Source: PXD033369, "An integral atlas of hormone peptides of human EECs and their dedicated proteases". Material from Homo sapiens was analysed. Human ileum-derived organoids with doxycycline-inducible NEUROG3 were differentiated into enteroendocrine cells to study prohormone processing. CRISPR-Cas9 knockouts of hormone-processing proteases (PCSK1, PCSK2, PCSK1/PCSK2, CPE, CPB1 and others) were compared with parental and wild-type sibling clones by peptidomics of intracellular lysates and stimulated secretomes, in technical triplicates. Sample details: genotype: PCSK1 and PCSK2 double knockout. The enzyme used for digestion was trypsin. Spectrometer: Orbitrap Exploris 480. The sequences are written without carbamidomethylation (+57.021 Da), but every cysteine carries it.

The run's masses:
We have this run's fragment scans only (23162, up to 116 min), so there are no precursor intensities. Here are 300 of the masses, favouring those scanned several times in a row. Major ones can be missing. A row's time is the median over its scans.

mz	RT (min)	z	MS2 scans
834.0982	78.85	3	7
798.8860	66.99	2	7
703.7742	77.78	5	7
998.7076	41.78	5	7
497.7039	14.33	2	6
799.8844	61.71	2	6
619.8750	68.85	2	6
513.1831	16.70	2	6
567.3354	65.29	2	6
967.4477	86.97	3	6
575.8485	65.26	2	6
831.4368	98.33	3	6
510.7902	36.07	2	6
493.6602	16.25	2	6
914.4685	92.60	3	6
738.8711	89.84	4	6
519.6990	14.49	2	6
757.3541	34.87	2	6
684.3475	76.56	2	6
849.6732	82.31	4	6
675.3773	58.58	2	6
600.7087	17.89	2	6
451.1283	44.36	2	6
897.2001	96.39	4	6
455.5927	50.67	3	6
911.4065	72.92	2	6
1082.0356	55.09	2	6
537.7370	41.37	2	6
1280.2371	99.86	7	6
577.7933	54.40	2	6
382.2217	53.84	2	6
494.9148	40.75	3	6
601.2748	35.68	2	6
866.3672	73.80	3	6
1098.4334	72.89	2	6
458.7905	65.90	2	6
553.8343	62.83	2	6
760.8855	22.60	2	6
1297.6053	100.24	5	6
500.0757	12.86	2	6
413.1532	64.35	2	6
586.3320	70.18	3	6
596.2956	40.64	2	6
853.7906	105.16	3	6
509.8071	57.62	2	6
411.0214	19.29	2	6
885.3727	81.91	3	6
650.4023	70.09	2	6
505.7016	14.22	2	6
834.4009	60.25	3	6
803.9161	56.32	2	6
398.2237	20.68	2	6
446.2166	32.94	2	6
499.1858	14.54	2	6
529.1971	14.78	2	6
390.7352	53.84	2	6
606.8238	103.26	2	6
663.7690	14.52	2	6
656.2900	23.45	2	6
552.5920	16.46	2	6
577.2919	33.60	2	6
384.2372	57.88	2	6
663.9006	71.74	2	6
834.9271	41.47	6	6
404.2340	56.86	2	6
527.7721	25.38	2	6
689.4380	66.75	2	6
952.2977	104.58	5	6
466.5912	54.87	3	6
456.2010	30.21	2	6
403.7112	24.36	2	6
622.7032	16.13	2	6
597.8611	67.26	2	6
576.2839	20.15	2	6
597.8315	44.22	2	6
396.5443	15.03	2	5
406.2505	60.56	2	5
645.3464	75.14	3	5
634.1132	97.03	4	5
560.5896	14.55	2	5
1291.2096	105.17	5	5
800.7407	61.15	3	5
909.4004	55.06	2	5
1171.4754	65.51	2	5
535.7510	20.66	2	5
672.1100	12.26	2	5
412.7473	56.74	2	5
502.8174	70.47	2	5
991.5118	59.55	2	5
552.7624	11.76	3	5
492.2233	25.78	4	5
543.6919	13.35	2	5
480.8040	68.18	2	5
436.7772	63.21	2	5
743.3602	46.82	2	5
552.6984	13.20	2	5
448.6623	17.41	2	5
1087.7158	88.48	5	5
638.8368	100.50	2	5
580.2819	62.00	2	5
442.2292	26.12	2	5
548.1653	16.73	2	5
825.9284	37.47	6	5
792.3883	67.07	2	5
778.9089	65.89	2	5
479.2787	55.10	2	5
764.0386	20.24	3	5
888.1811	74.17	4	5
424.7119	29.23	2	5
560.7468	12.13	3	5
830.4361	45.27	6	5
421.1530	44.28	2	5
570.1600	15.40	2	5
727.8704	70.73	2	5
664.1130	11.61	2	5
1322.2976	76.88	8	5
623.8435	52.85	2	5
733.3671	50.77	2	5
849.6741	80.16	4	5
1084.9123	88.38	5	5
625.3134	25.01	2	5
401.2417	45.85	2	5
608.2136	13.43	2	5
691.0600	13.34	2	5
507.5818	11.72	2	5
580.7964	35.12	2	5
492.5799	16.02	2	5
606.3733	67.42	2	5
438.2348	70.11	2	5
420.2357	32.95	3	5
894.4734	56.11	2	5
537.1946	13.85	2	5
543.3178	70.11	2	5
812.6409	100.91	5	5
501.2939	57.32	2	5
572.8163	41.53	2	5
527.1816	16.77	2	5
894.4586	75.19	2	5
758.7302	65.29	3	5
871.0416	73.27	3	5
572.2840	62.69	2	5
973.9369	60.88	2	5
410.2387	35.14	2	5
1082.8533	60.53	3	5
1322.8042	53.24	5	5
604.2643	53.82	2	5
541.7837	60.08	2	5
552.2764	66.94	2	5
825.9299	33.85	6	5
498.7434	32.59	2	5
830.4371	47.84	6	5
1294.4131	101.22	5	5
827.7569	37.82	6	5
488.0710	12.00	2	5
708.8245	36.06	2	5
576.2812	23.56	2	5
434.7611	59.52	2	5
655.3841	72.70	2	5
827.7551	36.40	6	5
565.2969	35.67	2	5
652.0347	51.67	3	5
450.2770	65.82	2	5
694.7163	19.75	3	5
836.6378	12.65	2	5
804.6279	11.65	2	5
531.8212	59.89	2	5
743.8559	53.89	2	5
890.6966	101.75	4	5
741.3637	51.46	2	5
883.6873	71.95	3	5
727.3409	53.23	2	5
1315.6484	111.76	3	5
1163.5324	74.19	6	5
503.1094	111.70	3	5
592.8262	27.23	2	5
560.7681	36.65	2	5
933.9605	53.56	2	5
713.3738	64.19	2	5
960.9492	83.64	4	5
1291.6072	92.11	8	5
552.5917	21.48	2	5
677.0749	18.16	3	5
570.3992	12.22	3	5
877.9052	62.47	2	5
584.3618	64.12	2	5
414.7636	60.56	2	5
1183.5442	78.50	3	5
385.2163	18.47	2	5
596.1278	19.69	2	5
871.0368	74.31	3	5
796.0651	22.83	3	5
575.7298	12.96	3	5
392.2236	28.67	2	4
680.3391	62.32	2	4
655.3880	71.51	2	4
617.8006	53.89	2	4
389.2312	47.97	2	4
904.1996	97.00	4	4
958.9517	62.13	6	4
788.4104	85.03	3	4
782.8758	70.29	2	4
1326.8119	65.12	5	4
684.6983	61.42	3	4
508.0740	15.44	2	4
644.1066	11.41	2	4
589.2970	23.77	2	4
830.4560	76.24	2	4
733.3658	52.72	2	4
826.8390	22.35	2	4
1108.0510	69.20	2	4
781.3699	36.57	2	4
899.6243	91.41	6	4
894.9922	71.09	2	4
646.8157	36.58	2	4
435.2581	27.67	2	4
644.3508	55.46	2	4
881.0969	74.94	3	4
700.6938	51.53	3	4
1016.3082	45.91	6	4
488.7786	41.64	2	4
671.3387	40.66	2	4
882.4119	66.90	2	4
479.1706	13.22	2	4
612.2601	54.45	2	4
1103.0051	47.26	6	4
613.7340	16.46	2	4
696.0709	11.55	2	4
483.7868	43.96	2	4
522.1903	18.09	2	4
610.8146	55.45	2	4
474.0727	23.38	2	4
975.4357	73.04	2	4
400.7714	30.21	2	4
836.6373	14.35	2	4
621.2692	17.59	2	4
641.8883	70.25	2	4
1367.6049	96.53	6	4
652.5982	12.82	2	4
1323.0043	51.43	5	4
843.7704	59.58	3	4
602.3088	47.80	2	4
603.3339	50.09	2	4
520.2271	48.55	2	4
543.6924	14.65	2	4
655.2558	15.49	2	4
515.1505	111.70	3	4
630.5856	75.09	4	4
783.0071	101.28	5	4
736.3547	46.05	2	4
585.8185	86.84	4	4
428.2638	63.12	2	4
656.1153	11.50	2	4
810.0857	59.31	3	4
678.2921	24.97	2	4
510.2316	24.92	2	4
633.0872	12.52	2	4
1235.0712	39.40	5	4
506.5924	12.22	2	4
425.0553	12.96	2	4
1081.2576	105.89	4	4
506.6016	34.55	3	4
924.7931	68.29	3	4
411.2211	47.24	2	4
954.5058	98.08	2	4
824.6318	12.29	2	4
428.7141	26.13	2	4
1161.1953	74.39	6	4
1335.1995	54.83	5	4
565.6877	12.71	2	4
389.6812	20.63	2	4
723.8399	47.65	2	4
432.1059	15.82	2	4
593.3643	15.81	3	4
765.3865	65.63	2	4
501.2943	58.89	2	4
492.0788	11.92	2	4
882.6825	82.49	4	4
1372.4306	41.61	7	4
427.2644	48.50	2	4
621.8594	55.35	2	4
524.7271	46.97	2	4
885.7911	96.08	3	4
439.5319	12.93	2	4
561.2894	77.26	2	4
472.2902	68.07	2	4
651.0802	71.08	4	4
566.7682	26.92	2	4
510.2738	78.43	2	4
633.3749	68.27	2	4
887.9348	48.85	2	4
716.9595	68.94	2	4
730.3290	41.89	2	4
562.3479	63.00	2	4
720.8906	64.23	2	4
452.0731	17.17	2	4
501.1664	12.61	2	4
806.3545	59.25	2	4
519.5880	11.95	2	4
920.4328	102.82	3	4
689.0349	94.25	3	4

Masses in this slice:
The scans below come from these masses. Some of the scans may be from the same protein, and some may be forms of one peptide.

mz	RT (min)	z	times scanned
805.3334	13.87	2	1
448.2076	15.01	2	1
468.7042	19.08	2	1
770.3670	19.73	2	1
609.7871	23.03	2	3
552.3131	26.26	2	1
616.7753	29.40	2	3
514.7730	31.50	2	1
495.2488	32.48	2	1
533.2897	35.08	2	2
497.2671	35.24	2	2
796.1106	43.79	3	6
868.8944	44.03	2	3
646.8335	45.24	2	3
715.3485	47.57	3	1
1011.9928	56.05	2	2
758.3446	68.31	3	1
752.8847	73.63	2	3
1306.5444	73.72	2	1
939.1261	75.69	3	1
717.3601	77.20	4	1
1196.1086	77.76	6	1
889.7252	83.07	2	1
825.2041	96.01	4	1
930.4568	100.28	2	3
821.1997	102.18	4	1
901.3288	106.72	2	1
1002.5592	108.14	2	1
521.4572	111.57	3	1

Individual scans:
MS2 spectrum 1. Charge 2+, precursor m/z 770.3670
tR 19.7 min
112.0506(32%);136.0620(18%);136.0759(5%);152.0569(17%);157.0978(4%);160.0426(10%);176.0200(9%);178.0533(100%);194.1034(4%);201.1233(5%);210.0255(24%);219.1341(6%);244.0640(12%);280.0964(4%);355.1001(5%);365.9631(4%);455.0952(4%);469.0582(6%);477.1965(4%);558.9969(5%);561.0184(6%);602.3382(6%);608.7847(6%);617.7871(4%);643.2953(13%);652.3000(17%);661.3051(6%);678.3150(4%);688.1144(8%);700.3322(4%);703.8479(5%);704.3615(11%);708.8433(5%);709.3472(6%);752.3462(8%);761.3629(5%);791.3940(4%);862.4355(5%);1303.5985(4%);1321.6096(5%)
First choice: SPYEKVSAGNGGSSLS
How sure: 0.85
Protein: Mucin-1 (MUC1, P15941)
Identified fragments: 219.1341 -> y2+, 678.3150 -> y8+, 477.1965 -> b4+, 704.3615 -> b6+, 791.3940 -> b7+, 862.4355 -> b8+, 617.7871 -> b13++, 1321.6096 -> b14+, 661.3051 -> b14++, 201.1233 -> y2-H2O+, 608.7847 -> b13-H2O++, 1303.5985 -> b14-H2O+, 652.3000 -> b14-H2O++, 708.8433 -> b15-H2O++, 709.3472 -> b15-NH3++, 157.0978 -> a2+, 761.3629 -> prec-H2O++, 136.0759 -> immonium Y

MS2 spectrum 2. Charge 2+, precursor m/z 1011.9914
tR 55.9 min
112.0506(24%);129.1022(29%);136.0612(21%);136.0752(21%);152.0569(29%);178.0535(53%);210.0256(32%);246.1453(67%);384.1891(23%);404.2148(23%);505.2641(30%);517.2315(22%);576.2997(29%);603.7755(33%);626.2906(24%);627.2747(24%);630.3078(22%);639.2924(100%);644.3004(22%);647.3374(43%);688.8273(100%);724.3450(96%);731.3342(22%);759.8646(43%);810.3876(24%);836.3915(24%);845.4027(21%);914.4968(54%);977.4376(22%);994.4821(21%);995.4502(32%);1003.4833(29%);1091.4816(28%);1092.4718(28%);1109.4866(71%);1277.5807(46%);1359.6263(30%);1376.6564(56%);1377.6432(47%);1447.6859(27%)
First choice: AGNGGSSLSYTNPAVAATSANL
How sure: 0.90
Protein: Mucin-1 (MUC1, P15941)
Identified fragments: 246.1453 -> y2+, 404.2148 -> y4+, 505.2641 -> y5+, 576.2997 -> y6+, 647.3374 -> y7+, 914.4968 -> y10+, 644.3004 -> b8+, 731.3342 -> b9+, 995.4502 -> b11+, 1109.4866 -> b12+, 1277.5807 -> b14+, 1376.6564 -> b15+, 1447.6859 -> b16+, 630.3078 -> y7-NH3+, 626.2906 -> b8-H2O+, 627.2747 -> b8-NH3+, 977.4376 -> b11-H2O+, 1091.4816 -> b12-H2O+, 1092.4718 -> b12-NH3+, 1359.6263 -> b15-NH3+, 1003.4833 -> prec-NH3++, 384.1891 -> TNPA internal, 136.0752 -> immonium Y

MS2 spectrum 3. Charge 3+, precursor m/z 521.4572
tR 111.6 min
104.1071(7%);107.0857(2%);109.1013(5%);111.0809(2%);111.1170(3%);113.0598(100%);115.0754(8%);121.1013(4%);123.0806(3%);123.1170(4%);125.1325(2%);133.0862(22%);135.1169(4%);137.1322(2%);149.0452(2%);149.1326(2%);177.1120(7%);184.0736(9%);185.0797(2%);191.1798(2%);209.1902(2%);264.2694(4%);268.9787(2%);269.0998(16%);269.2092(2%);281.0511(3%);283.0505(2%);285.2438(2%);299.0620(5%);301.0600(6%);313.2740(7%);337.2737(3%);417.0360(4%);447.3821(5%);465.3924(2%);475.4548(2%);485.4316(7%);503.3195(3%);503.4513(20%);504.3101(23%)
First choice: unknown

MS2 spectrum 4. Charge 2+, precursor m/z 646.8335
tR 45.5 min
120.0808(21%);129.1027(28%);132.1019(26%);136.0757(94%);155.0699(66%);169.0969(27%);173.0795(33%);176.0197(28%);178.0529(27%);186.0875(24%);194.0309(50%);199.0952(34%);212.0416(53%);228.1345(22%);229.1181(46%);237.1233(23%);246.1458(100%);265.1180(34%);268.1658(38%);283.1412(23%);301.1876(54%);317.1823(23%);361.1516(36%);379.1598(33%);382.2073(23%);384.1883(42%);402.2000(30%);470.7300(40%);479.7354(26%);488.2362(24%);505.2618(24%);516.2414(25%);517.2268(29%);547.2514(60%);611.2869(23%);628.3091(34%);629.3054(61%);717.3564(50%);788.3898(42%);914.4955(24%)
Against scan 2, this peptide measures about 730.32 Da lighter. Shared peaks include that scan's y2+, y5+ and y10+. Shifted by that mass: scan 2's b14+ to 547.2514 (b5+ here), b16+ to 717.3564 (b7+ here).
First choice: YTNPAVAATSANL
How sure: 0.99
Protein: Mucin-1 (MUC1, P15941)
Identified fragments: 132.1019 -> y1+, 246.1458 -> y2+, 317.1823 -> y3+, 505.2618 -> y5+, 914.4955 -> y10+, 265.1180 -> b2+, 379.1598 -> b3+, 547.2514 -> b5+, 717.3564 -> b7+, 788.3898 -> b8+, 228.1345 -> y2-H2O+, 229.1181 -> y2-NH3+, 488.2362 -> y5-NH3+, 361.1516 -> b3-H2O+, 628.3091 -> b6-H2O+, 237.1233 -> a2+, 169.0969 -> PA internal, 186.0875 -> AN internal, 268.1658 -> PAV internal, 283.1412 -> NPA internal, 382.2073 -> NPAV internal, 384.1883 -> TNPA internal, 136.0757 -> immonium Y

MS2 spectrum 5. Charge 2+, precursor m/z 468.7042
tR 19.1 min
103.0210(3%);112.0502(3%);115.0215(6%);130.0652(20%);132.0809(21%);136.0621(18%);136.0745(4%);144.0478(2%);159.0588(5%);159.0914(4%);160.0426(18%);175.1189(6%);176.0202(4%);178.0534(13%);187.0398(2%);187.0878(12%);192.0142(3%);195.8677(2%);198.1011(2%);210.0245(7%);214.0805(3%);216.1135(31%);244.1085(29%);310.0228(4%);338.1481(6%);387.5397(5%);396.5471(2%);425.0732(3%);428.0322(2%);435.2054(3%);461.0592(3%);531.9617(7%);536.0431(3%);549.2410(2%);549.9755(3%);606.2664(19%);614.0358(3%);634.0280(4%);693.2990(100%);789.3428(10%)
First choice: GWSGNMER
How sure: 0.99
Protein: Endoplasmin (HSP90B1, P14625) (or a close relative)
Identified fragments: 175.1189 -> y1+, 435.2054 -> y3+, 549.2410 -> y4+, 606.2664 -> y5+, 693.2990 -> y6+, 244.1085 -> b2+, 338.1481 -> y6-H2O++, 216.1135 -> a2+, 159.0914 -> immonium W

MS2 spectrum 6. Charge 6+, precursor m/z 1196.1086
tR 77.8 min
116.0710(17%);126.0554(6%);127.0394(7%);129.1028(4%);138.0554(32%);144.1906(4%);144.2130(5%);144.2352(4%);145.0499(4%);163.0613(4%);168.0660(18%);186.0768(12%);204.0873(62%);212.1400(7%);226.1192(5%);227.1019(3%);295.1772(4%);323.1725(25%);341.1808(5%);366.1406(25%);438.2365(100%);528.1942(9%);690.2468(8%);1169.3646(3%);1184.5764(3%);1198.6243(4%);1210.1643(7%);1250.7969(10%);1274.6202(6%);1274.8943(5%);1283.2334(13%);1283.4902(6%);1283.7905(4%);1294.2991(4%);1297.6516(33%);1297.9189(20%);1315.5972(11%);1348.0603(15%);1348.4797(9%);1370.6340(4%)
First choice: unidentified

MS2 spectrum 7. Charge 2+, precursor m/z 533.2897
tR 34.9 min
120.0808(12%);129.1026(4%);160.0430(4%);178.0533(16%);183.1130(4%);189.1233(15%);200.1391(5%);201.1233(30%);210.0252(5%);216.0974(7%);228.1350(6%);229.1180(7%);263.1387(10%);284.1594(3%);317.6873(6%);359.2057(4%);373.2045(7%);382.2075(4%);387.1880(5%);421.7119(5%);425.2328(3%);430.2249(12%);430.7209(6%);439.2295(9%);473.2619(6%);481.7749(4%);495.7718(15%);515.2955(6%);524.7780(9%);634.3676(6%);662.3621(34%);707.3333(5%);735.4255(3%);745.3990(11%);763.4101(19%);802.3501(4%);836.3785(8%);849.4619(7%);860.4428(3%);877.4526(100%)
First choice: LRSTGFTNLG
How sure: 0.99
Protein: Mucin-13 (MUC13, Q9H3R2)
Identified fragments: 189.1233 -> y2+, 515.2955 -> b5+, 662.3621 -> b6+, 763.4101 -> b7+, 382.2075 -> b7++, 877.4526 -> b8+, 439.2295 -> b8++, 495.7718 -> b9++, 387.1880 -> y4-NH3+, 745.3990 -> b7-H2O+, 373.2045 -> b7-H2O++, 430.2249 -> b8-H2O++, 430.7209 -> b8-NH3++, 634.3676 -> a6+, 849.4619 -> a8+, 524.7780 -> prec-NH3++, 200.1391 -> NL-CO internal, 216.0974 -> TN internal, 228.1350 -> NL internal, 120.0808 -> immonium F

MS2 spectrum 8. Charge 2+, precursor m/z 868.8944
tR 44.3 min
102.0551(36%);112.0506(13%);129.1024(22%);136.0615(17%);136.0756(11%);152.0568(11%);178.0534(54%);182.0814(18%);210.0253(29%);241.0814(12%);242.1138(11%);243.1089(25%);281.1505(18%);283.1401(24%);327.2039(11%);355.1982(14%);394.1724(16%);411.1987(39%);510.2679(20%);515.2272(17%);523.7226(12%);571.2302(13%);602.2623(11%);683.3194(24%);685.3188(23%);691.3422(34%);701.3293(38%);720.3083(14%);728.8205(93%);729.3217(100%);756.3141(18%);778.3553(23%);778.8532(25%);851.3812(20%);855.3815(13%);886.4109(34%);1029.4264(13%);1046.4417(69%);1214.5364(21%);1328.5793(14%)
First choice: SPGLCSVGQCPANQVY
How sure: 0.99
Protein: Mucin-6 (MUC6, Q6W4X9)
Identified fragments: 182.0814 -> y1+, 281.1505 -> y2+, 691.3422 -> y6+, 851.3812 -> y7+, 242.1138 -> b3+, 355.1982 -> b4+, 515.2272 -> b5+, 602.2623 -> b6+, 701.3293 -> b7+, 886.4109 -> b9+, 1046.4417 -> b10+, 1214.5364 -> b12+, 1328.5793 -> b13+, 683.3194 -> b7-H2O+, 327.2039 -> a4+, 283.1401 -> PAN internal, 411.1987 -> PANQ internal, 510.2679 -> PANQV internal, 136.0756 -> immonium Y

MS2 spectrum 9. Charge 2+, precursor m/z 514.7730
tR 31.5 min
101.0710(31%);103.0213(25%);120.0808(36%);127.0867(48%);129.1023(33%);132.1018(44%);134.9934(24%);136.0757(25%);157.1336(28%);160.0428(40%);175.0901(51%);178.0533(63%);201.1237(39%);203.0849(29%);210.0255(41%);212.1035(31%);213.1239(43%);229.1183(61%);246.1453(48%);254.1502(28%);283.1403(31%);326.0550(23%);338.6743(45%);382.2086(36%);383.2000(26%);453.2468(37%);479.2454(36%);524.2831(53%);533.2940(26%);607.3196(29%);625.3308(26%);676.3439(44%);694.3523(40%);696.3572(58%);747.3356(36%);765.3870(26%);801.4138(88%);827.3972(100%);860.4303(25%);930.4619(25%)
Compared with scan 4, this peptide measures about 264.12 Da lighter. The peaks in common include that scan's y1+ and y2+. Shifted by that mass: scan 4's b7+ to 453.2468 (b5+ here).
First choice: NPAVAATSANL
How sure: 0.99
Protein: Mucin-1 (MUC1, P15941)
Identified fragments: 132.1018 -> y1+, 246.1453 -> y2+, 212.1035 -> b2+, 283.1403 -> b3+, 382.2086 -> b4+, 453.2468 -> b5+, 524.2831 -> b6+, 625.3308 -> b7+, 229.1183 -> y2-NH3+, 607.3196 -> b7-H2O+, 694.3523 -> b8-H2O+, 765.3870 -> b9-H2O+

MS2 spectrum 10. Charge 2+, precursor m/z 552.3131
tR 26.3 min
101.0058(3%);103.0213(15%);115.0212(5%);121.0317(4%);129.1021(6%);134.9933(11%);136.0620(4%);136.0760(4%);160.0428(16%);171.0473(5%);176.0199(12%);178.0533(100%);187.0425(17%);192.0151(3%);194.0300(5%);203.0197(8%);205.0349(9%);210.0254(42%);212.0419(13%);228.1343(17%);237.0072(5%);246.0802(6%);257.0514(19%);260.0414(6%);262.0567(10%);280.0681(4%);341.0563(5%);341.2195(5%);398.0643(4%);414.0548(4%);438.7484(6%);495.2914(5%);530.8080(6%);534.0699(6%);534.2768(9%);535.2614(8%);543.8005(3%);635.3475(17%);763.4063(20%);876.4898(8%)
First choice: [Carbamyl]-ALLQSSASRK
How sure: 0.35
Protein: Proliferation-associated protein 2G4 (PA2G4, Q9UQ80), if the peptide is right
Identified fragments: 635.3475 -> y6+, 763.4063 -> y7+, 876.4898 -> y8+, 438.7484 -> y8++, 495.2914 -> y9++, 228.1343 -> b2+, 341.2195 -> b3+, 129.1021 -> y1-H2O+, 543.8005 -> prec-NH3++

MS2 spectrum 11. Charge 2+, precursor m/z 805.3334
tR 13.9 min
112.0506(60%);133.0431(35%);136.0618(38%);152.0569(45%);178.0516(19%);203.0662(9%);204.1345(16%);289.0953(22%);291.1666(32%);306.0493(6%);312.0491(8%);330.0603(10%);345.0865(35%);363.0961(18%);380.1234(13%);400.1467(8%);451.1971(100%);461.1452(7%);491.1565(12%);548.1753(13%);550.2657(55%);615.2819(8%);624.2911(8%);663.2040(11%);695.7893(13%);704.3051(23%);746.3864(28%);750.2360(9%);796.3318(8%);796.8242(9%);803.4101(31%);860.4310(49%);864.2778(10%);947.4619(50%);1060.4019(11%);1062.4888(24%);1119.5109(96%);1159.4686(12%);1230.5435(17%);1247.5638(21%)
First choice: DSCQGDSGGPVVCSGK
How sure: 0.99
Protein: Serine protease 1 (PRSS1, P00760, Bos taurus), a common contaminant
Identified fragments: 204.1345 -> y2+, 291.1666 -> y3+, 451.1971 -> y4+, 550.2657 -> y5+, 746.3864 -> y7+, 803.4101 -> y8+, 860.4310 -> y9+, 947.4619 -> y10+, 1062.4888 -> y11+, 1119.5109 -> y12+, 1247.5638 -> y13+, 624.2911 -> y13++, 704.3051 -> y14++, 203.0662 -> b2+, 363.0961 -> b3+, 491.1565 -> b4+, 548.1753 -> b5+, 663.2040 -> b6+, 750.2360 -> b7+, 864.2778 -> b9+, 1060.4019 -> b11+, 1159.4686 -> b12+, 1230.5435 -> y13-NH3+, 615.2819 -> y13-H2O++, 695.7893 -> y14-NH3++, 345.0865 -> b3-H2O+, 796.3318 -> prec-H2O++, 796.8242 -> prec-NH3++, 289.0953 -> CQ internal, 461.1452 -> CQGD internal, 133.0431 -> immonium C(cam)

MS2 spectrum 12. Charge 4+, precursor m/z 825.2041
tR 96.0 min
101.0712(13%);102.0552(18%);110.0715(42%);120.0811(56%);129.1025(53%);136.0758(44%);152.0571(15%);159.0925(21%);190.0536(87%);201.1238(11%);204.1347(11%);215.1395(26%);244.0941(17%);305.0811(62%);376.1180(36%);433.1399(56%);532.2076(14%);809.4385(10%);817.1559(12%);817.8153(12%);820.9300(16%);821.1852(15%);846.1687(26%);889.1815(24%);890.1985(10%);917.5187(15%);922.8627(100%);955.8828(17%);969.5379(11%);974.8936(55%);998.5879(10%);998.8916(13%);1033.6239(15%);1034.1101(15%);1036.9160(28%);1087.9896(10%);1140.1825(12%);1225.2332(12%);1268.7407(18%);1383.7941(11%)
First choice: [Acetyl]-M[Oxidation]DAGVTESGLNVTLTIRLLMHGKEVGSIIGK
How sure: 0.90
Protein: Poly(rC)-binding protein 1 (PCBP1, Q15365)
Identified fragments: 204.1347 -> y2+, 1033.6239 -> y19++, 1140.1825 -> y21++, 1225.2332 -> y23++, 817.1559 -> y23+++, 1268.7407 -> y24++, 846.1687 -> y24+++, 889.1815 -> y25+++, 1383.7941 -> y26++, 922.8627 -> y26+++, 955.8828 -> y27+++, 974.8936 -> y28+++, 998.5879 -> y29+++, 1036.9160 -> y30+++, 190.0536 -> b1+, 305.0811 -> b2+, 376.1180 -> b3+, 433.1399 -> b4+, 532.2076 -> b5+, 129.1025 -> y1-H2O+, 820.9300 -> prec-NH3++++, 201.1238 -> VT internal, 215.1395 -> TL internal, 244.0941 -> DAG internal, 102.0552 -> immonium E, 110.0715 -> immonium H, 821.1852 -> prec-NH3++++ 13C

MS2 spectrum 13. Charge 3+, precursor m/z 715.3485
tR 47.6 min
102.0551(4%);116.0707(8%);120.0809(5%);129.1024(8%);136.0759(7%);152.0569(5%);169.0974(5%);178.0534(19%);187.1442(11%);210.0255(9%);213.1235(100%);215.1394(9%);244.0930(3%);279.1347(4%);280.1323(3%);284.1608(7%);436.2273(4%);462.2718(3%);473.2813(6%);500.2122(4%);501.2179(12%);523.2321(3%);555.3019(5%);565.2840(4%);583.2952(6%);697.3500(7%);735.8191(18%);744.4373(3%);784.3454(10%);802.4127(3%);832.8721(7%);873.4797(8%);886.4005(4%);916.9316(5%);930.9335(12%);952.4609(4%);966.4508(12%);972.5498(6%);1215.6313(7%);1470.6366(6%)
First choice: CPPCTPERLAACGPPPVAPP
How sure: 0.90
Protein: Insulin-like growth factor-binding protein 2 (IGFBP2, P18065)
Identified fragments: 116.0707 -> y1+, 213.1235 -> y2+, 284.1608 -> y3+, 1470.6366 -> b13+, 735.8191 -> b13++, 784.3454 -> b14++, 832.8721 -> b15++, 930.9335 -> b17++, 966.4508 -> b18++, 169.0974 -> AP internal, 462.2718 -> PPPVA internal, 102.0551 -> immonium E

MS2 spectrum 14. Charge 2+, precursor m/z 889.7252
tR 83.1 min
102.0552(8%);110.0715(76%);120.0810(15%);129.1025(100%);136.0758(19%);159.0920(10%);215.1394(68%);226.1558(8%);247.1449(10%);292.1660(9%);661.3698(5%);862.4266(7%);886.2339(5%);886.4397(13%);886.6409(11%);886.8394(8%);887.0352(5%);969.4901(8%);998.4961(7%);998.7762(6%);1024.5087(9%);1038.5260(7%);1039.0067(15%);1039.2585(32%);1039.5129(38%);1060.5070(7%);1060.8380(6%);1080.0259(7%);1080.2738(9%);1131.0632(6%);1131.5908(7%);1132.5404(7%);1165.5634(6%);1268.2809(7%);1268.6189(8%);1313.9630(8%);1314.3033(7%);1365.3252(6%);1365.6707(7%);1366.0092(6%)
First choice: unknown

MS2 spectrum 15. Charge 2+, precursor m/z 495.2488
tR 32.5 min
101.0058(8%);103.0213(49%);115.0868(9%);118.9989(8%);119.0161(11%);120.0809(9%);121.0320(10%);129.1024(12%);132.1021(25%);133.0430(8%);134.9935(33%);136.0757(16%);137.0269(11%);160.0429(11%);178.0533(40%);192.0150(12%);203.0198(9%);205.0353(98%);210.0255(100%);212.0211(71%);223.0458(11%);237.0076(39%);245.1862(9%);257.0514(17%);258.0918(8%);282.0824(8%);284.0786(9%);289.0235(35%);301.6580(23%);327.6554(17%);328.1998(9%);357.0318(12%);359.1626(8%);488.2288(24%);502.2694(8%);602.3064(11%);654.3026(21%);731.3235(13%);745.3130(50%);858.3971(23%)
First choice: KAQCPCIL
How sure: 0.95
Protein: Mucin-6 (MUC6, Q6W4X9)
Identified fragments: 132.1021 -> y1+, 245.1862 -> y2+, 502.2694 -> y4+, 328.1998 -> b3+, 488.2288 -> b4+, 745.3130 -> b6+, 858.3971 -> b7+, 133.0430 -> immonium C(cam)

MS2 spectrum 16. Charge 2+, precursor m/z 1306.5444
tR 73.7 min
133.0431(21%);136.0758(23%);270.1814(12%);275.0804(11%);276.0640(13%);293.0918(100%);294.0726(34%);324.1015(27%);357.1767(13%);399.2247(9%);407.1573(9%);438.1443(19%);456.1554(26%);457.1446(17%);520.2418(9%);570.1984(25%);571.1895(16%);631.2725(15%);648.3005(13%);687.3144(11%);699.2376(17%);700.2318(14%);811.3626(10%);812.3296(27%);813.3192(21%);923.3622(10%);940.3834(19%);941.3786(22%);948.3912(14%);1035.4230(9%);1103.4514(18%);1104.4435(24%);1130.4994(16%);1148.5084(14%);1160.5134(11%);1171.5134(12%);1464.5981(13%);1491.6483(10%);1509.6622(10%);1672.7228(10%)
First choice: none found

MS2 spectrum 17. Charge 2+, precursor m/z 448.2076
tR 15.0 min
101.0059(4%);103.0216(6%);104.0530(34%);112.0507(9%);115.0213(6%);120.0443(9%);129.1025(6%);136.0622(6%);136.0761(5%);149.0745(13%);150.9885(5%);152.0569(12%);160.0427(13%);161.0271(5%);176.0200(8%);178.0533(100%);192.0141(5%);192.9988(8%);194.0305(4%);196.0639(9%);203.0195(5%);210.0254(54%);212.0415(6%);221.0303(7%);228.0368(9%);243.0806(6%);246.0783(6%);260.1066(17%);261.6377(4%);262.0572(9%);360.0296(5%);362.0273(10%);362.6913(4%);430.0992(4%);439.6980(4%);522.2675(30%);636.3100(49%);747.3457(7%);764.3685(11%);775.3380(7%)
First choice: MQNPYSR
How sure: 0.90
Protein: Mucin-13 (MUC13, Q9H3R2)
Identified fragments: 522.2675 -> y4+, 261.6377 -> y4++, 636.3100 -> y5+, 764.3685 -> y6+, 260.1066 -> b2+, 747.3457 -> y6-NH3+, 243.0806 -> b2-NH3+, 439.6980 -> prec-NH3++, 104.0530 -> immonium M, 136.0761 -> immonium Y

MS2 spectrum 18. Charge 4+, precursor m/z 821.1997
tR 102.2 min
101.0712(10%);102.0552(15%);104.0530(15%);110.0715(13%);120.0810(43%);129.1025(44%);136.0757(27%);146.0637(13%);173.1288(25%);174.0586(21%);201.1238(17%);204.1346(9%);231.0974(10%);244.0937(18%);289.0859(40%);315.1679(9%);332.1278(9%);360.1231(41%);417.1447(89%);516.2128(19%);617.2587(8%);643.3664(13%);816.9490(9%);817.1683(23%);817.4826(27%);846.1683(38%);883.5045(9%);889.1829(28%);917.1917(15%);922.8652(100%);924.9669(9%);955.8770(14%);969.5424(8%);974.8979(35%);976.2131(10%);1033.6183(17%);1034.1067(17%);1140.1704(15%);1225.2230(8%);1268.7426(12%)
Against scan 12, this peptide measures about 16.02 Da lighter. Recurring here: that scan's y21++, y23++, y24++, y24+++, y25+++, y26+++, y27+++ and y28+++.
First choice: [Acetyl]-MDAGVTESGLNVTLTIRLLMHGKEVGSIIGK
How sure: 0.90
Protein: Poly(rC)-binding protein 1 (PCBP1, Q15365)
Identified fragments: 204.1346 -> y2+, 1033.6183 -> y19++, 1140.1704 -> y21++, 1225.2230 -> y23++, 1268.7426 -> y24++, 846.1683 -> y24+++, 889.1829 -> y25+++, 922.8652 -> y26+++, 955.8770 -> y27+++, 974.8979 -> y28+++, 174.0586 -> b1+, 289.0859 -> b2+, 360.1231 -> b3+, 417.1447 -> b4+, 516.2128 -> b5+, 617.2587 -> b6+, 129.1025 -> y1-H2O+, 146.0637 -> a1+, 332.1278 -> a3+, 816.9490 -> prec-NH3++++, 173.1288 -> VT-CO internal, 201.1238 -> VT internal, 231.0974 -> TE internal, 244.0937 -> DAG internal, 315.1679 -> NVT internal, 102.0552 -> immonium E, 104.0530 -> immonium M, 110.0715 -> immonium H

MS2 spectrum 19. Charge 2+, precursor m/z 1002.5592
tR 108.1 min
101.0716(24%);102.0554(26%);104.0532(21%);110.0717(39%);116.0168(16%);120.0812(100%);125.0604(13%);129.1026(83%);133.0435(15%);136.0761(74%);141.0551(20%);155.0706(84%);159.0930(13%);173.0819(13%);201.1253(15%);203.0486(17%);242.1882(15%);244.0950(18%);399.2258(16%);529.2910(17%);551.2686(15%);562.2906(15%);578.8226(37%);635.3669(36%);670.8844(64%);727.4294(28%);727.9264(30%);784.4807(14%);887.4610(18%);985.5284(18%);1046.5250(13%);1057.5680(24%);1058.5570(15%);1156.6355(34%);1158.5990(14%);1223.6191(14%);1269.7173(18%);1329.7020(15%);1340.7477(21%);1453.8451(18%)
First choice: AARALCMLGLVLALLSSSSA
How sure: 0.90
Protein: Trefoil factor 3 (TFF3, Q07654)
Identified fragments: 551.2686 -> y6+, 887.4610 -> b8+, 1057.5680 -> b10+, 529.2910 -> b10++, 1156.6355 -> b11+, 578.8226 -> b11++, 1269.7173 -> b12+, 635.3669 -> b12++, 1340.7477 -> b13+, 670.8844 -> b13++, 1453.8451 -> b14+, 727.4294 -> b14++, 104.0532 -> immonium M, 133.0435 -> immonium C(cam), 727.9264 -> b14++ 13C

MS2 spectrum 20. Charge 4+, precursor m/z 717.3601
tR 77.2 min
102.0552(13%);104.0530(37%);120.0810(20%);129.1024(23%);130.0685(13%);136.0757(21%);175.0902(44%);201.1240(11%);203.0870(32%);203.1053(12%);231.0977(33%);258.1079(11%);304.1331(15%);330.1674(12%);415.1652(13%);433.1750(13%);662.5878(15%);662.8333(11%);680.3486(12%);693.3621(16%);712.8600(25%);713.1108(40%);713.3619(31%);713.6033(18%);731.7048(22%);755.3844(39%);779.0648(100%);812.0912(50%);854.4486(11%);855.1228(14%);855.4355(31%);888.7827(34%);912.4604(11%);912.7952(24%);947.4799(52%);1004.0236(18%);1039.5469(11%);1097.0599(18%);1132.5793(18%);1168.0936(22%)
First choice: MATEVAADALGEEWKGYVVRISGGNDK
How sure: 0.90
Protein: Small ribosomal subunit protein eS6 (RPS6, P62753)
Identified fragments: 854.4486 -> y15++, 947.4799 -> y17++, 1004.0236 -> y18++, 1039.5469 -> y19++, 693.3621 -> y19+++, 1097.0599 -> y20++, 731.7048 -> y20+++, 1132.5793 -> y21++, 755.3844 -> y21+++, 1168.0936 -> y22++, 779.0648 -> y22+++, 812.0912 -> y23+++, 888.7827 -> y25+++, 912.4604 -> y26+++, 203.0870 -> b2+, 304.1331 -> b3+, 433.1750 -> b4+, 129.1024 -> y1-H2O+, 415.1652 -> b4-H2O+, 175.0902 -> a2+, 712.8600 -> prec-H2O++++, 713.1108 -> prec-NH3++++, 201.1240 -> IS internal, 203.1053 -> TE-CO internal, 231.0977 -> TE internal, 258.1079 -> AAD internal, 330.1674 -> TEV internal, 102.0552 -> immonium E, 104.0530 -> immonium M, 136.0757 -> immonium Y, 713.3619 -> prec-NH3++++ 13C, 912.7952 -> y26+++ 13C

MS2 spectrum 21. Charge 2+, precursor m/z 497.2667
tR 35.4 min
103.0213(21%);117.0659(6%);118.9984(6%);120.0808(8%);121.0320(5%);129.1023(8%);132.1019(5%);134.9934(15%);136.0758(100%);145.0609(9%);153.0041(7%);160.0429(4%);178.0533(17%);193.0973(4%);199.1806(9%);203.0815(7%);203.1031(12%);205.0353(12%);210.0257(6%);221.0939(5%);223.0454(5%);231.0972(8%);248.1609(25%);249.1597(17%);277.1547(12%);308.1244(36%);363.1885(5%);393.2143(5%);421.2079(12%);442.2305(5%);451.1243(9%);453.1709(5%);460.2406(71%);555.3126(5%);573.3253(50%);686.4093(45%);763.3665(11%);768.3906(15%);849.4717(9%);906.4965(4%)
First choice: SGYLLPDTK
How sure: 0.99
Protein: Endoplasmin (HSP90B1, P14625)
Identified fragments: 248.1609 -> y2+, 363.1885 -> y3+, 460.2406 -> y4+, 573.3253 -> y5+, 686.4093 -> y6+, 849.4717 -> y7+, 906.4965 -> y8+, 145.0609 -> b2+, 308.1244 -> b3+, 421.2079 -> b4+, 129.1023 -> y1-H2O+, 442.2305 -> y4-H2O+, 555.3126 -> y5-H2O+, 117.0659 -> a2+, 393.2143 -> a4+, 193.0973 -> GY-CO internal, 221.0939 -> GY internal, 249.1597 -> YL-CO internal, 277.1547 -> YL internal, 136.0758 -> immonium Y

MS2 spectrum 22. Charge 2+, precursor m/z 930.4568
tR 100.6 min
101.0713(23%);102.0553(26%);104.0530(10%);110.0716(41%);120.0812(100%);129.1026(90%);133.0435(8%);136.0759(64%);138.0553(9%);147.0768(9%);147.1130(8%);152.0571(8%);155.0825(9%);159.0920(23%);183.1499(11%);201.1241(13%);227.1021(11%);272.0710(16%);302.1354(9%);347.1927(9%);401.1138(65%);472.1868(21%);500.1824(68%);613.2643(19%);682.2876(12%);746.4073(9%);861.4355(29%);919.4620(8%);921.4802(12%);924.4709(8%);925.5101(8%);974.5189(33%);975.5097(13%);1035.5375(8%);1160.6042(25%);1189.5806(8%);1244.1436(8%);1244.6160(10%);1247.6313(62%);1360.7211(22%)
First choice: no confident match

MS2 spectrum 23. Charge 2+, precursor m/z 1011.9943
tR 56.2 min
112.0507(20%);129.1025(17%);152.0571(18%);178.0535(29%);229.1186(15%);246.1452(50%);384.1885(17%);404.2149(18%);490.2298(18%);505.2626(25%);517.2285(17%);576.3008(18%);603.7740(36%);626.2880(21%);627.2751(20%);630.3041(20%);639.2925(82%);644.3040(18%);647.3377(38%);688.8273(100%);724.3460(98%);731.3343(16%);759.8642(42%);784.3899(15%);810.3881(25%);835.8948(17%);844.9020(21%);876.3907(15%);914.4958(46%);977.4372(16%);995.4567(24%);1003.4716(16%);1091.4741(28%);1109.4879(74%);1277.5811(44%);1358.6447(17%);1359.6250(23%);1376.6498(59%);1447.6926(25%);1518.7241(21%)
The same precursor as scan 2 and at about the same time. Shared peaks include scan 2's b15+, b16+, y2+, y4+, y5+, y6+, y7+ and y10+.
First choice: AGNGGSSLSYTNPAVAATSANL
How sure: 0.90
Protein: Mucin-1 (MUC1, P15941)
Identified fragments: 246.1452 -> y2+, 404.2149 -> y4+, 505.2626 -> y5+, 576.3008 -> y6+, 647.3377 -> y7+, 914.4958 -> y10+, 644.3040 -> b8+, 731.3343 -> b9+, 1109.4879 -> b12+, 1277.5811 -> b14+, 1376.6498 -> b15+, 1447.6926 -> b16+, 1518.7241 -> b17+, 229.1186 -> y2-NH3+, 626.2880 -> b8-H2O+, 627.2751 -> b8-NH3+, 876.3907 -> b10-H2O+, 977.4372 -> b11-H2O+, 1091.4741 -> b12-H2O+, 1358.6447 -> b15-H2O+, 1359.6250 -> b15-NH3+, 1003.4716 -> prec-NH3++, 384.1885 -> TNPA internal

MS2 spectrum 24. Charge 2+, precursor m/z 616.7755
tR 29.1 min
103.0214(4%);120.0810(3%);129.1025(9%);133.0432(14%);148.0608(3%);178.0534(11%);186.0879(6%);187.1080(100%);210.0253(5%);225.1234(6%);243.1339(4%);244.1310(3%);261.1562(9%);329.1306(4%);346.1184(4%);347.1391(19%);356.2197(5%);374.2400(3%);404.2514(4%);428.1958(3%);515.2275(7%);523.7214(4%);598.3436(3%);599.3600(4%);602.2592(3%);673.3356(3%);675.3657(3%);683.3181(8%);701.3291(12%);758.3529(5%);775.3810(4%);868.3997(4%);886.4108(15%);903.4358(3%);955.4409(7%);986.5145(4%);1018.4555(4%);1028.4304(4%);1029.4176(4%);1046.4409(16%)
Against scan 8, the neutral mass is about 504.24 Da lighter. The peaks in common include that scan's b5+, b6+, b7+, b9+ and b10+. Moved by the same mass: that scan's y6+ to 187.1080 (y2+ here), y7+ to 347.1391 (y3+ here).
First choice: SPGLCSVGQCPA
How sure: 0.99
Protein: Mucin-6 (MUC6, Q6W4X9)
Identified fragments: 187.1080 -> y2+, 347.1391 -> y3+, 515.2275 -> b5+, 602.2592 -> b6+, 701.3291 -> b7+, 758.3529 -> b8+, 886.4108 -> b9+, 1046.4409 -> b10+, 329.1306 -> y3-H2O+, 683.3181 -> b7-H2O+, 868.3997 -> b9-H2O+, 1028.4304 -> b10-H2O+, 1029.4176 -> b10-NH3+, 673.3356 -> a7+, 186.0879 -> GQ internal, 244.1310 -> SVG internal, 346.1184 -> GQC internal, 428.1958 -> PGLC internal, 133.0432 -> immonium C(cam)

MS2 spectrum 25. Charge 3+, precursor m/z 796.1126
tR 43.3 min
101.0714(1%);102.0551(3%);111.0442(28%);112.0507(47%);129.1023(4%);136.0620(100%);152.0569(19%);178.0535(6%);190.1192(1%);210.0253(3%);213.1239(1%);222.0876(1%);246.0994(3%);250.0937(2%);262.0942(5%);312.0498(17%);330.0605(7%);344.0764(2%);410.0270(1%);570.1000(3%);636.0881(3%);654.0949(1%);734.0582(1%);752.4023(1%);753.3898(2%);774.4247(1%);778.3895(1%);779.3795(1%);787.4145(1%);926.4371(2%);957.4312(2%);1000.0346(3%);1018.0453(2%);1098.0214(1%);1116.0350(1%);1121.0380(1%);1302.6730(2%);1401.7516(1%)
First choice: no confident match

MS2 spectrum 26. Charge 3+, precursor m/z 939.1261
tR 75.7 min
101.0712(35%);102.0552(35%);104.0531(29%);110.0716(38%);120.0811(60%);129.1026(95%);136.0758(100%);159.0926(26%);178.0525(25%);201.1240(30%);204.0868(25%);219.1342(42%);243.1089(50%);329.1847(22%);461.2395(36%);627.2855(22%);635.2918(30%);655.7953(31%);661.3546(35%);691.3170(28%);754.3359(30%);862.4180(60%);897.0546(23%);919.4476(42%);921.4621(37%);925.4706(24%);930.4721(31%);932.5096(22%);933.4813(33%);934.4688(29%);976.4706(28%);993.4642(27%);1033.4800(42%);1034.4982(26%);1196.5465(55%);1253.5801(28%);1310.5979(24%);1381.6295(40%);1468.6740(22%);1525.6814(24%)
First choice: SPYEKVSAGNGGSSLSYTNPAVAATSANL selected as M+2
How sure: 0.20
Could also be: SPYEKVSAGNGGSSLSYTNPAVAATSAN[Deamidated]L selected as M+1 [0.15]; SPYEKVSAGNGGSSLSYTN[Deamidated]PAVAATSANL selected as M+1 [0.10]
The extra dalton could be deamidation or an isotope peak.
Protein: Mucin-1 (MUC1, P15941), if the peptide is right
Identified fragments, assuming the first: 862.4180 -> b8+, 919.4476 -> b9+, 1033.4800 -> b10+, 1034.4982 -> b21++, 102.0552 -> immonium E, 136.0758 -> immonium Y

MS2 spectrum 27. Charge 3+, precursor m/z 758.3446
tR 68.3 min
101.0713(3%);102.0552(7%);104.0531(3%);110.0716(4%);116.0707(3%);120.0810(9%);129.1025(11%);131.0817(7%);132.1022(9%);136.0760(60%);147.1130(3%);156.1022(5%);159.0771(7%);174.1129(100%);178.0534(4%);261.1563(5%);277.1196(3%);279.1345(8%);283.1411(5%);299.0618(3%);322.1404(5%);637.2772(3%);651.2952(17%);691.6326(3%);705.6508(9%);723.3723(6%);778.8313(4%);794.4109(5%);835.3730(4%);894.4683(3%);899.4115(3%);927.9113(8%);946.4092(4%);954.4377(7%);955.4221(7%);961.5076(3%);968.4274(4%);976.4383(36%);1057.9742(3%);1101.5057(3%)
First choice: not identified

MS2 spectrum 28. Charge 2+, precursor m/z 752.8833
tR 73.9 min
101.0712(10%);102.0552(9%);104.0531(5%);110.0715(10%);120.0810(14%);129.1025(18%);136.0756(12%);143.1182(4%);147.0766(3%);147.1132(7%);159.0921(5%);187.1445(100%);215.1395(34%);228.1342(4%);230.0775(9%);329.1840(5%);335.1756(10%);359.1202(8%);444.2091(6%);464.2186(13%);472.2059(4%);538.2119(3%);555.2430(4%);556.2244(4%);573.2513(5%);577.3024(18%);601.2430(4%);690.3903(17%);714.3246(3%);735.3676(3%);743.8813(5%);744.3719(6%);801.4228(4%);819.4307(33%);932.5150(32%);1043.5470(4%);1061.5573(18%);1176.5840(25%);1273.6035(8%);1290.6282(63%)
First choice: TLNDELEIIEGMK
How sure: 0.99
Protein: 60 kDa heat shock protein, mitochondrial (HSPD1, P10809)
Identified fragments: 147.1132 -> y1+, 335.1756 -> y3+, 464.2186 -> y4+, 577.3024 -> y5+, 690.3903 -> y6+, 819.4307 -> y7+, 932.5150 -> y8+, 1061.5573 -> y9+, 1176.5840 -> y10+, 1290.6282 -> y11+, 215.1395 -> b2+, 329.1840 -> b3+, 444.2091 -> b4+, 573.2513 -> b5+, 129.1025 -> y1-H2O+, 801.4228 -> y7-H2O+, 1043.5470 -> y9-H2O+, 1273.6035 -> y11-NH3+, 555.2430 -> b5-H2O+, 556.2244 -> b5-NH3+, 187.1445 -> a2+, 743.8813 -> prec-H2O++, 744.3719 -> prec-NH3++, 228.1342 -> LN internal, 230.0775 -> ND internal, 359.1202 -> NDE internal, 472.2059 -> LNDE internal, 102.0552 -> immonium E, 104.0531 -> immonium M

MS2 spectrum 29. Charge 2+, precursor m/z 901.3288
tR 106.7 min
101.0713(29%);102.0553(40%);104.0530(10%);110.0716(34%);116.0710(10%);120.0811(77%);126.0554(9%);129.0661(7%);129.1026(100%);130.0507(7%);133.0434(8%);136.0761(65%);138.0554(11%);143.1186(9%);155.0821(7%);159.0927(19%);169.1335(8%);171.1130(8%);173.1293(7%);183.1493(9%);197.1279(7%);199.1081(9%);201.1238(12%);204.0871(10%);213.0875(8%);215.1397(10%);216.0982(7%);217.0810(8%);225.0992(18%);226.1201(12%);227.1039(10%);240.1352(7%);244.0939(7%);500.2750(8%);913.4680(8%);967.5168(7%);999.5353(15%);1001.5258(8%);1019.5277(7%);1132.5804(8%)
First choice: no peptide assigned

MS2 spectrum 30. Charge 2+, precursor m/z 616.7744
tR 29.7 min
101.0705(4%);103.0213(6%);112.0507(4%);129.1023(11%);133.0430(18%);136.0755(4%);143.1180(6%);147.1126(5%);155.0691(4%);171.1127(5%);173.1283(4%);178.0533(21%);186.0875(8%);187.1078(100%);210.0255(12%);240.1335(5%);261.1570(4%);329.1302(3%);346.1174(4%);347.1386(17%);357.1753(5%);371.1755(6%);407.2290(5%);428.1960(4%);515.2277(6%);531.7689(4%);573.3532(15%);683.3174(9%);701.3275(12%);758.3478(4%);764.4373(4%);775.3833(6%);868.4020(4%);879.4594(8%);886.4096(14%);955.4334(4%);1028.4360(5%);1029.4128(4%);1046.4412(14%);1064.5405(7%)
The same precursor as scan 24. The peaks in common include that scan's b5+, b7+, b8+, b9+, b10+, y2+ and y3+.
First choice: SPGLCSVGQCPA
How sure: 0.90
Protein: Mucin-6 (MUC6, Q6W4X9)
Identified fragments: 187.1078 -> y2+, 347.1386 -> y3+, 515.2277 -> b5+, 701.3275 -> b7+, 758.3478 -> b8+, 886.4096 -> b9+, 1046.4412 -> b10+, 329.1302 -> y3-H2O+, 683.3174 -> b7-H2O+, 868.4020 -> b9-H2O+, 1028.4360 -> b10-H2O+, 1029.4128 -> b10-NH3+, 143.1180 -> GL-CO internal, 171.1127 -> GL internal, 186.0875 -> GQ internal, 346.1174 -> GQC internal, 428.1960 -> PGLC internal, 101.0705 -> immonium Q, 133.0430 -> immonium C(cam)

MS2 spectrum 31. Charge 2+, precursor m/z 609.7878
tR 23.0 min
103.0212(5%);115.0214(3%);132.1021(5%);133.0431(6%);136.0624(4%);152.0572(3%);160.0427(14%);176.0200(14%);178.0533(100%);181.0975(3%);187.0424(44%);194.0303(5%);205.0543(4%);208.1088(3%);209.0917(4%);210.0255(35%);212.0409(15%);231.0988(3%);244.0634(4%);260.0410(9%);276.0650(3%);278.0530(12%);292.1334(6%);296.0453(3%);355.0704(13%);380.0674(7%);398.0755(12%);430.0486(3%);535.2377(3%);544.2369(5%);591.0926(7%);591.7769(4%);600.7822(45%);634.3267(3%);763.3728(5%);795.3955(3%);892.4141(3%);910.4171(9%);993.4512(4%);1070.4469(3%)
First choice: QPTEEKVDCI
How sure: 0.99
Protein: N(4)-(beta-N-acetylglucosaminyl)-L-asparaginase (AGA, P20933)
Identified fragments: 132.1021 -> y1+, 292.1334 -> y2+, 634.3267 -> y5+, 763.3728 -> y6+, 892.4141 -> y7+, 993.4512 -> y8+, 544.2369 -> b9++, 208.1088 -> b2-H2O+, 209.0917 -> b2-NH3+, 795.3955 -> b7-NH3+, 910.4171 -> b8-NH3+, 1070.4469 -> b9-NH3+, 535.2377 -> b9-H2O++, 600.7822 -> prec-H2O++, 133.0431 -> immonium C(cam)

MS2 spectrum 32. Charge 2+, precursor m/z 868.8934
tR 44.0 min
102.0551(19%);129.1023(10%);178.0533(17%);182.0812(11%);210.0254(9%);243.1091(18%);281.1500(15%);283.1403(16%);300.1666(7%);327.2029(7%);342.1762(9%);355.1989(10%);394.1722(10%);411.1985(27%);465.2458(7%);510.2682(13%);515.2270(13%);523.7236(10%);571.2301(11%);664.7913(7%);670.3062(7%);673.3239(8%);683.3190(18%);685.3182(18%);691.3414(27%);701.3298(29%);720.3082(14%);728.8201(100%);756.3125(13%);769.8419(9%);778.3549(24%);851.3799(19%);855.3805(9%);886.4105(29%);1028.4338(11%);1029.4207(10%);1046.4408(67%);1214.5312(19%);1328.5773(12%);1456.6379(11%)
Same precursor as scan 8 and at about the same time. Shared peaks include that scan's b9+, b10+, b12+, b13+, y1+, y2+, y6+ and y7+.
First choice: SPGLCSVGQCPANQVY
How sure: 0.98
Protein: Mucin-6 (MUC6, Q6W4X9)
Identified fragments: 182.0812 -> y1+, 281.1500 -> y2+, 691.3414 -> y6+, 851.3799 -> y7+, 355.1989 -> b4+, 515.2270 -> b5+, 701.3298 -> b7+, 886.4105 -> b9+, 1046.4408 -> b10+, 1214.5312 -> b12+, 1328.5773 -> b13+, 1456.6379 -> b14+, 683.3190 -> b7-H2O+, 1028.4338 -> b10-H2O+, 1029.4207 -> b10-NH3+, 327.2029 -> a4+, 243.1091 -> NQ internal, 283.1403 -> PAN internal, 342.1762 -> NQV internal, 411.1985 -> PANQ internal, 510.2682 -> PANQV internal

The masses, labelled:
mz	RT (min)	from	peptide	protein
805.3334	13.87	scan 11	DSCQGDSGGPVVCSGK	PRSS1 of Bos taurus, a contaminant
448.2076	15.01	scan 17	MQNPYSR	MUC13
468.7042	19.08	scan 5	GWSGNMER	HSP90B1 (or a close relative)
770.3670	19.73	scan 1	SPYEKVSAGNGGSSLS	MUC1
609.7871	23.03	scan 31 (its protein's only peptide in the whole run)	QPTEEKVDCI	AGA (rests on one peptide)
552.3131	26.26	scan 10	[Carbamyl]-ALLQSSASRK (only a guess)	PA2G4, if the peptide is right
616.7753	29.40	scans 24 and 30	SPGLCSVGQCPA	MUC6
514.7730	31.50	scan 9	NPAVAATSANL	MUC1
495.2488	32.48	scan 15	KAQCPCIL	MUC6
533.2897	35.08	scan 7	LRSTGFTNLG	MUC13
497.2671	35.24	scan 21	SGYLLPDTK	HSP90B1
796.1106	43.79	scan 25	unassigned	-
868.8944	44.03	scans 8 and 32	SPGLCSVGQCPANQVY	MUC6
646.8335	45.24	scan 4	YTNPAVAATSANL	MUC1
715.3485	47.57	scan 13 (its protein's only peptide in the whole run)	CPPCTPERLAACGPPPVAPP	IGFBP2 (rests on one peptide)
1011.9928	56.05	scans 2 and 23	AGNGGSSLSYTNPAVAATSANL	MUC1
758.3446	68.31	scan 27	unassigned	-
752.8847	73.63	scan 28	TLNDELEIIEGMK	HSPD1
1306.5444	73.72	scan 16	unassigned	-
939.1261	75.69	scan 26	SPYEKVSAGNGGSSLSYTNPAVAATSANL selected as M+2 (only a guess)	MUC1, if the peptide is right
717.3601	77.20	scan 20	MATEVAADALGEEWKGYVVRISGGNDK	RPS6
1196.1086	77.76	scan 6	unassigned	-
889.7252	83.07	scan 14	unassigned	-
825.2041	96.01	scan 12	[Acetyl]-M[Oxidation]DAGVTESGLNVTLTIRLLMHGKEVGSIIGK	PCBP1
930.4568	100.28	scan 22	unassigned	-
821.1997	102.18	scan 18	[Acetyl]-MDAGVTESGLNVTLTIRLLMHGKEVGSIIGK	PCBP1
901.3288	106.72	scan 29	unassigned	-
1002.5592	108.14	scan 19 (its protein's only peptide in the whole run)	AARALCMLGLVLALLSSSSA	TFF3 (rests on one peptide)
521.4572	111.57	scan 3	unassigned	-

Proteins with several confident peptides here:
- Scans 1, 2, 4, 9 and 23: 4 peptides of Mucin-1 (MUC1, P15941). These scans cover residues 1227-1255 of its 1255 residues. Scan 26 may belong here too.
- Scans 5 and 21: 2 peptides of Endoplasmin (HSP90B1, P14625). These scans cover residues 653-660 and 725-733 of its 803 residues. 1 of the peptides could also come from a close relative.
- Scans 7 and 17: 2 peptides of Mucin-13 (MUC13, Q9H3R2). These scans cover residues 469-478 and 497-503 of its 512 residues.
- Scans 8, 15, 24, 30 and 32: 3 peptides of Mucin-6 (MUC6, Q6W4X9). These scans cover residues 293-308 and 718-725 of its 2439 residues.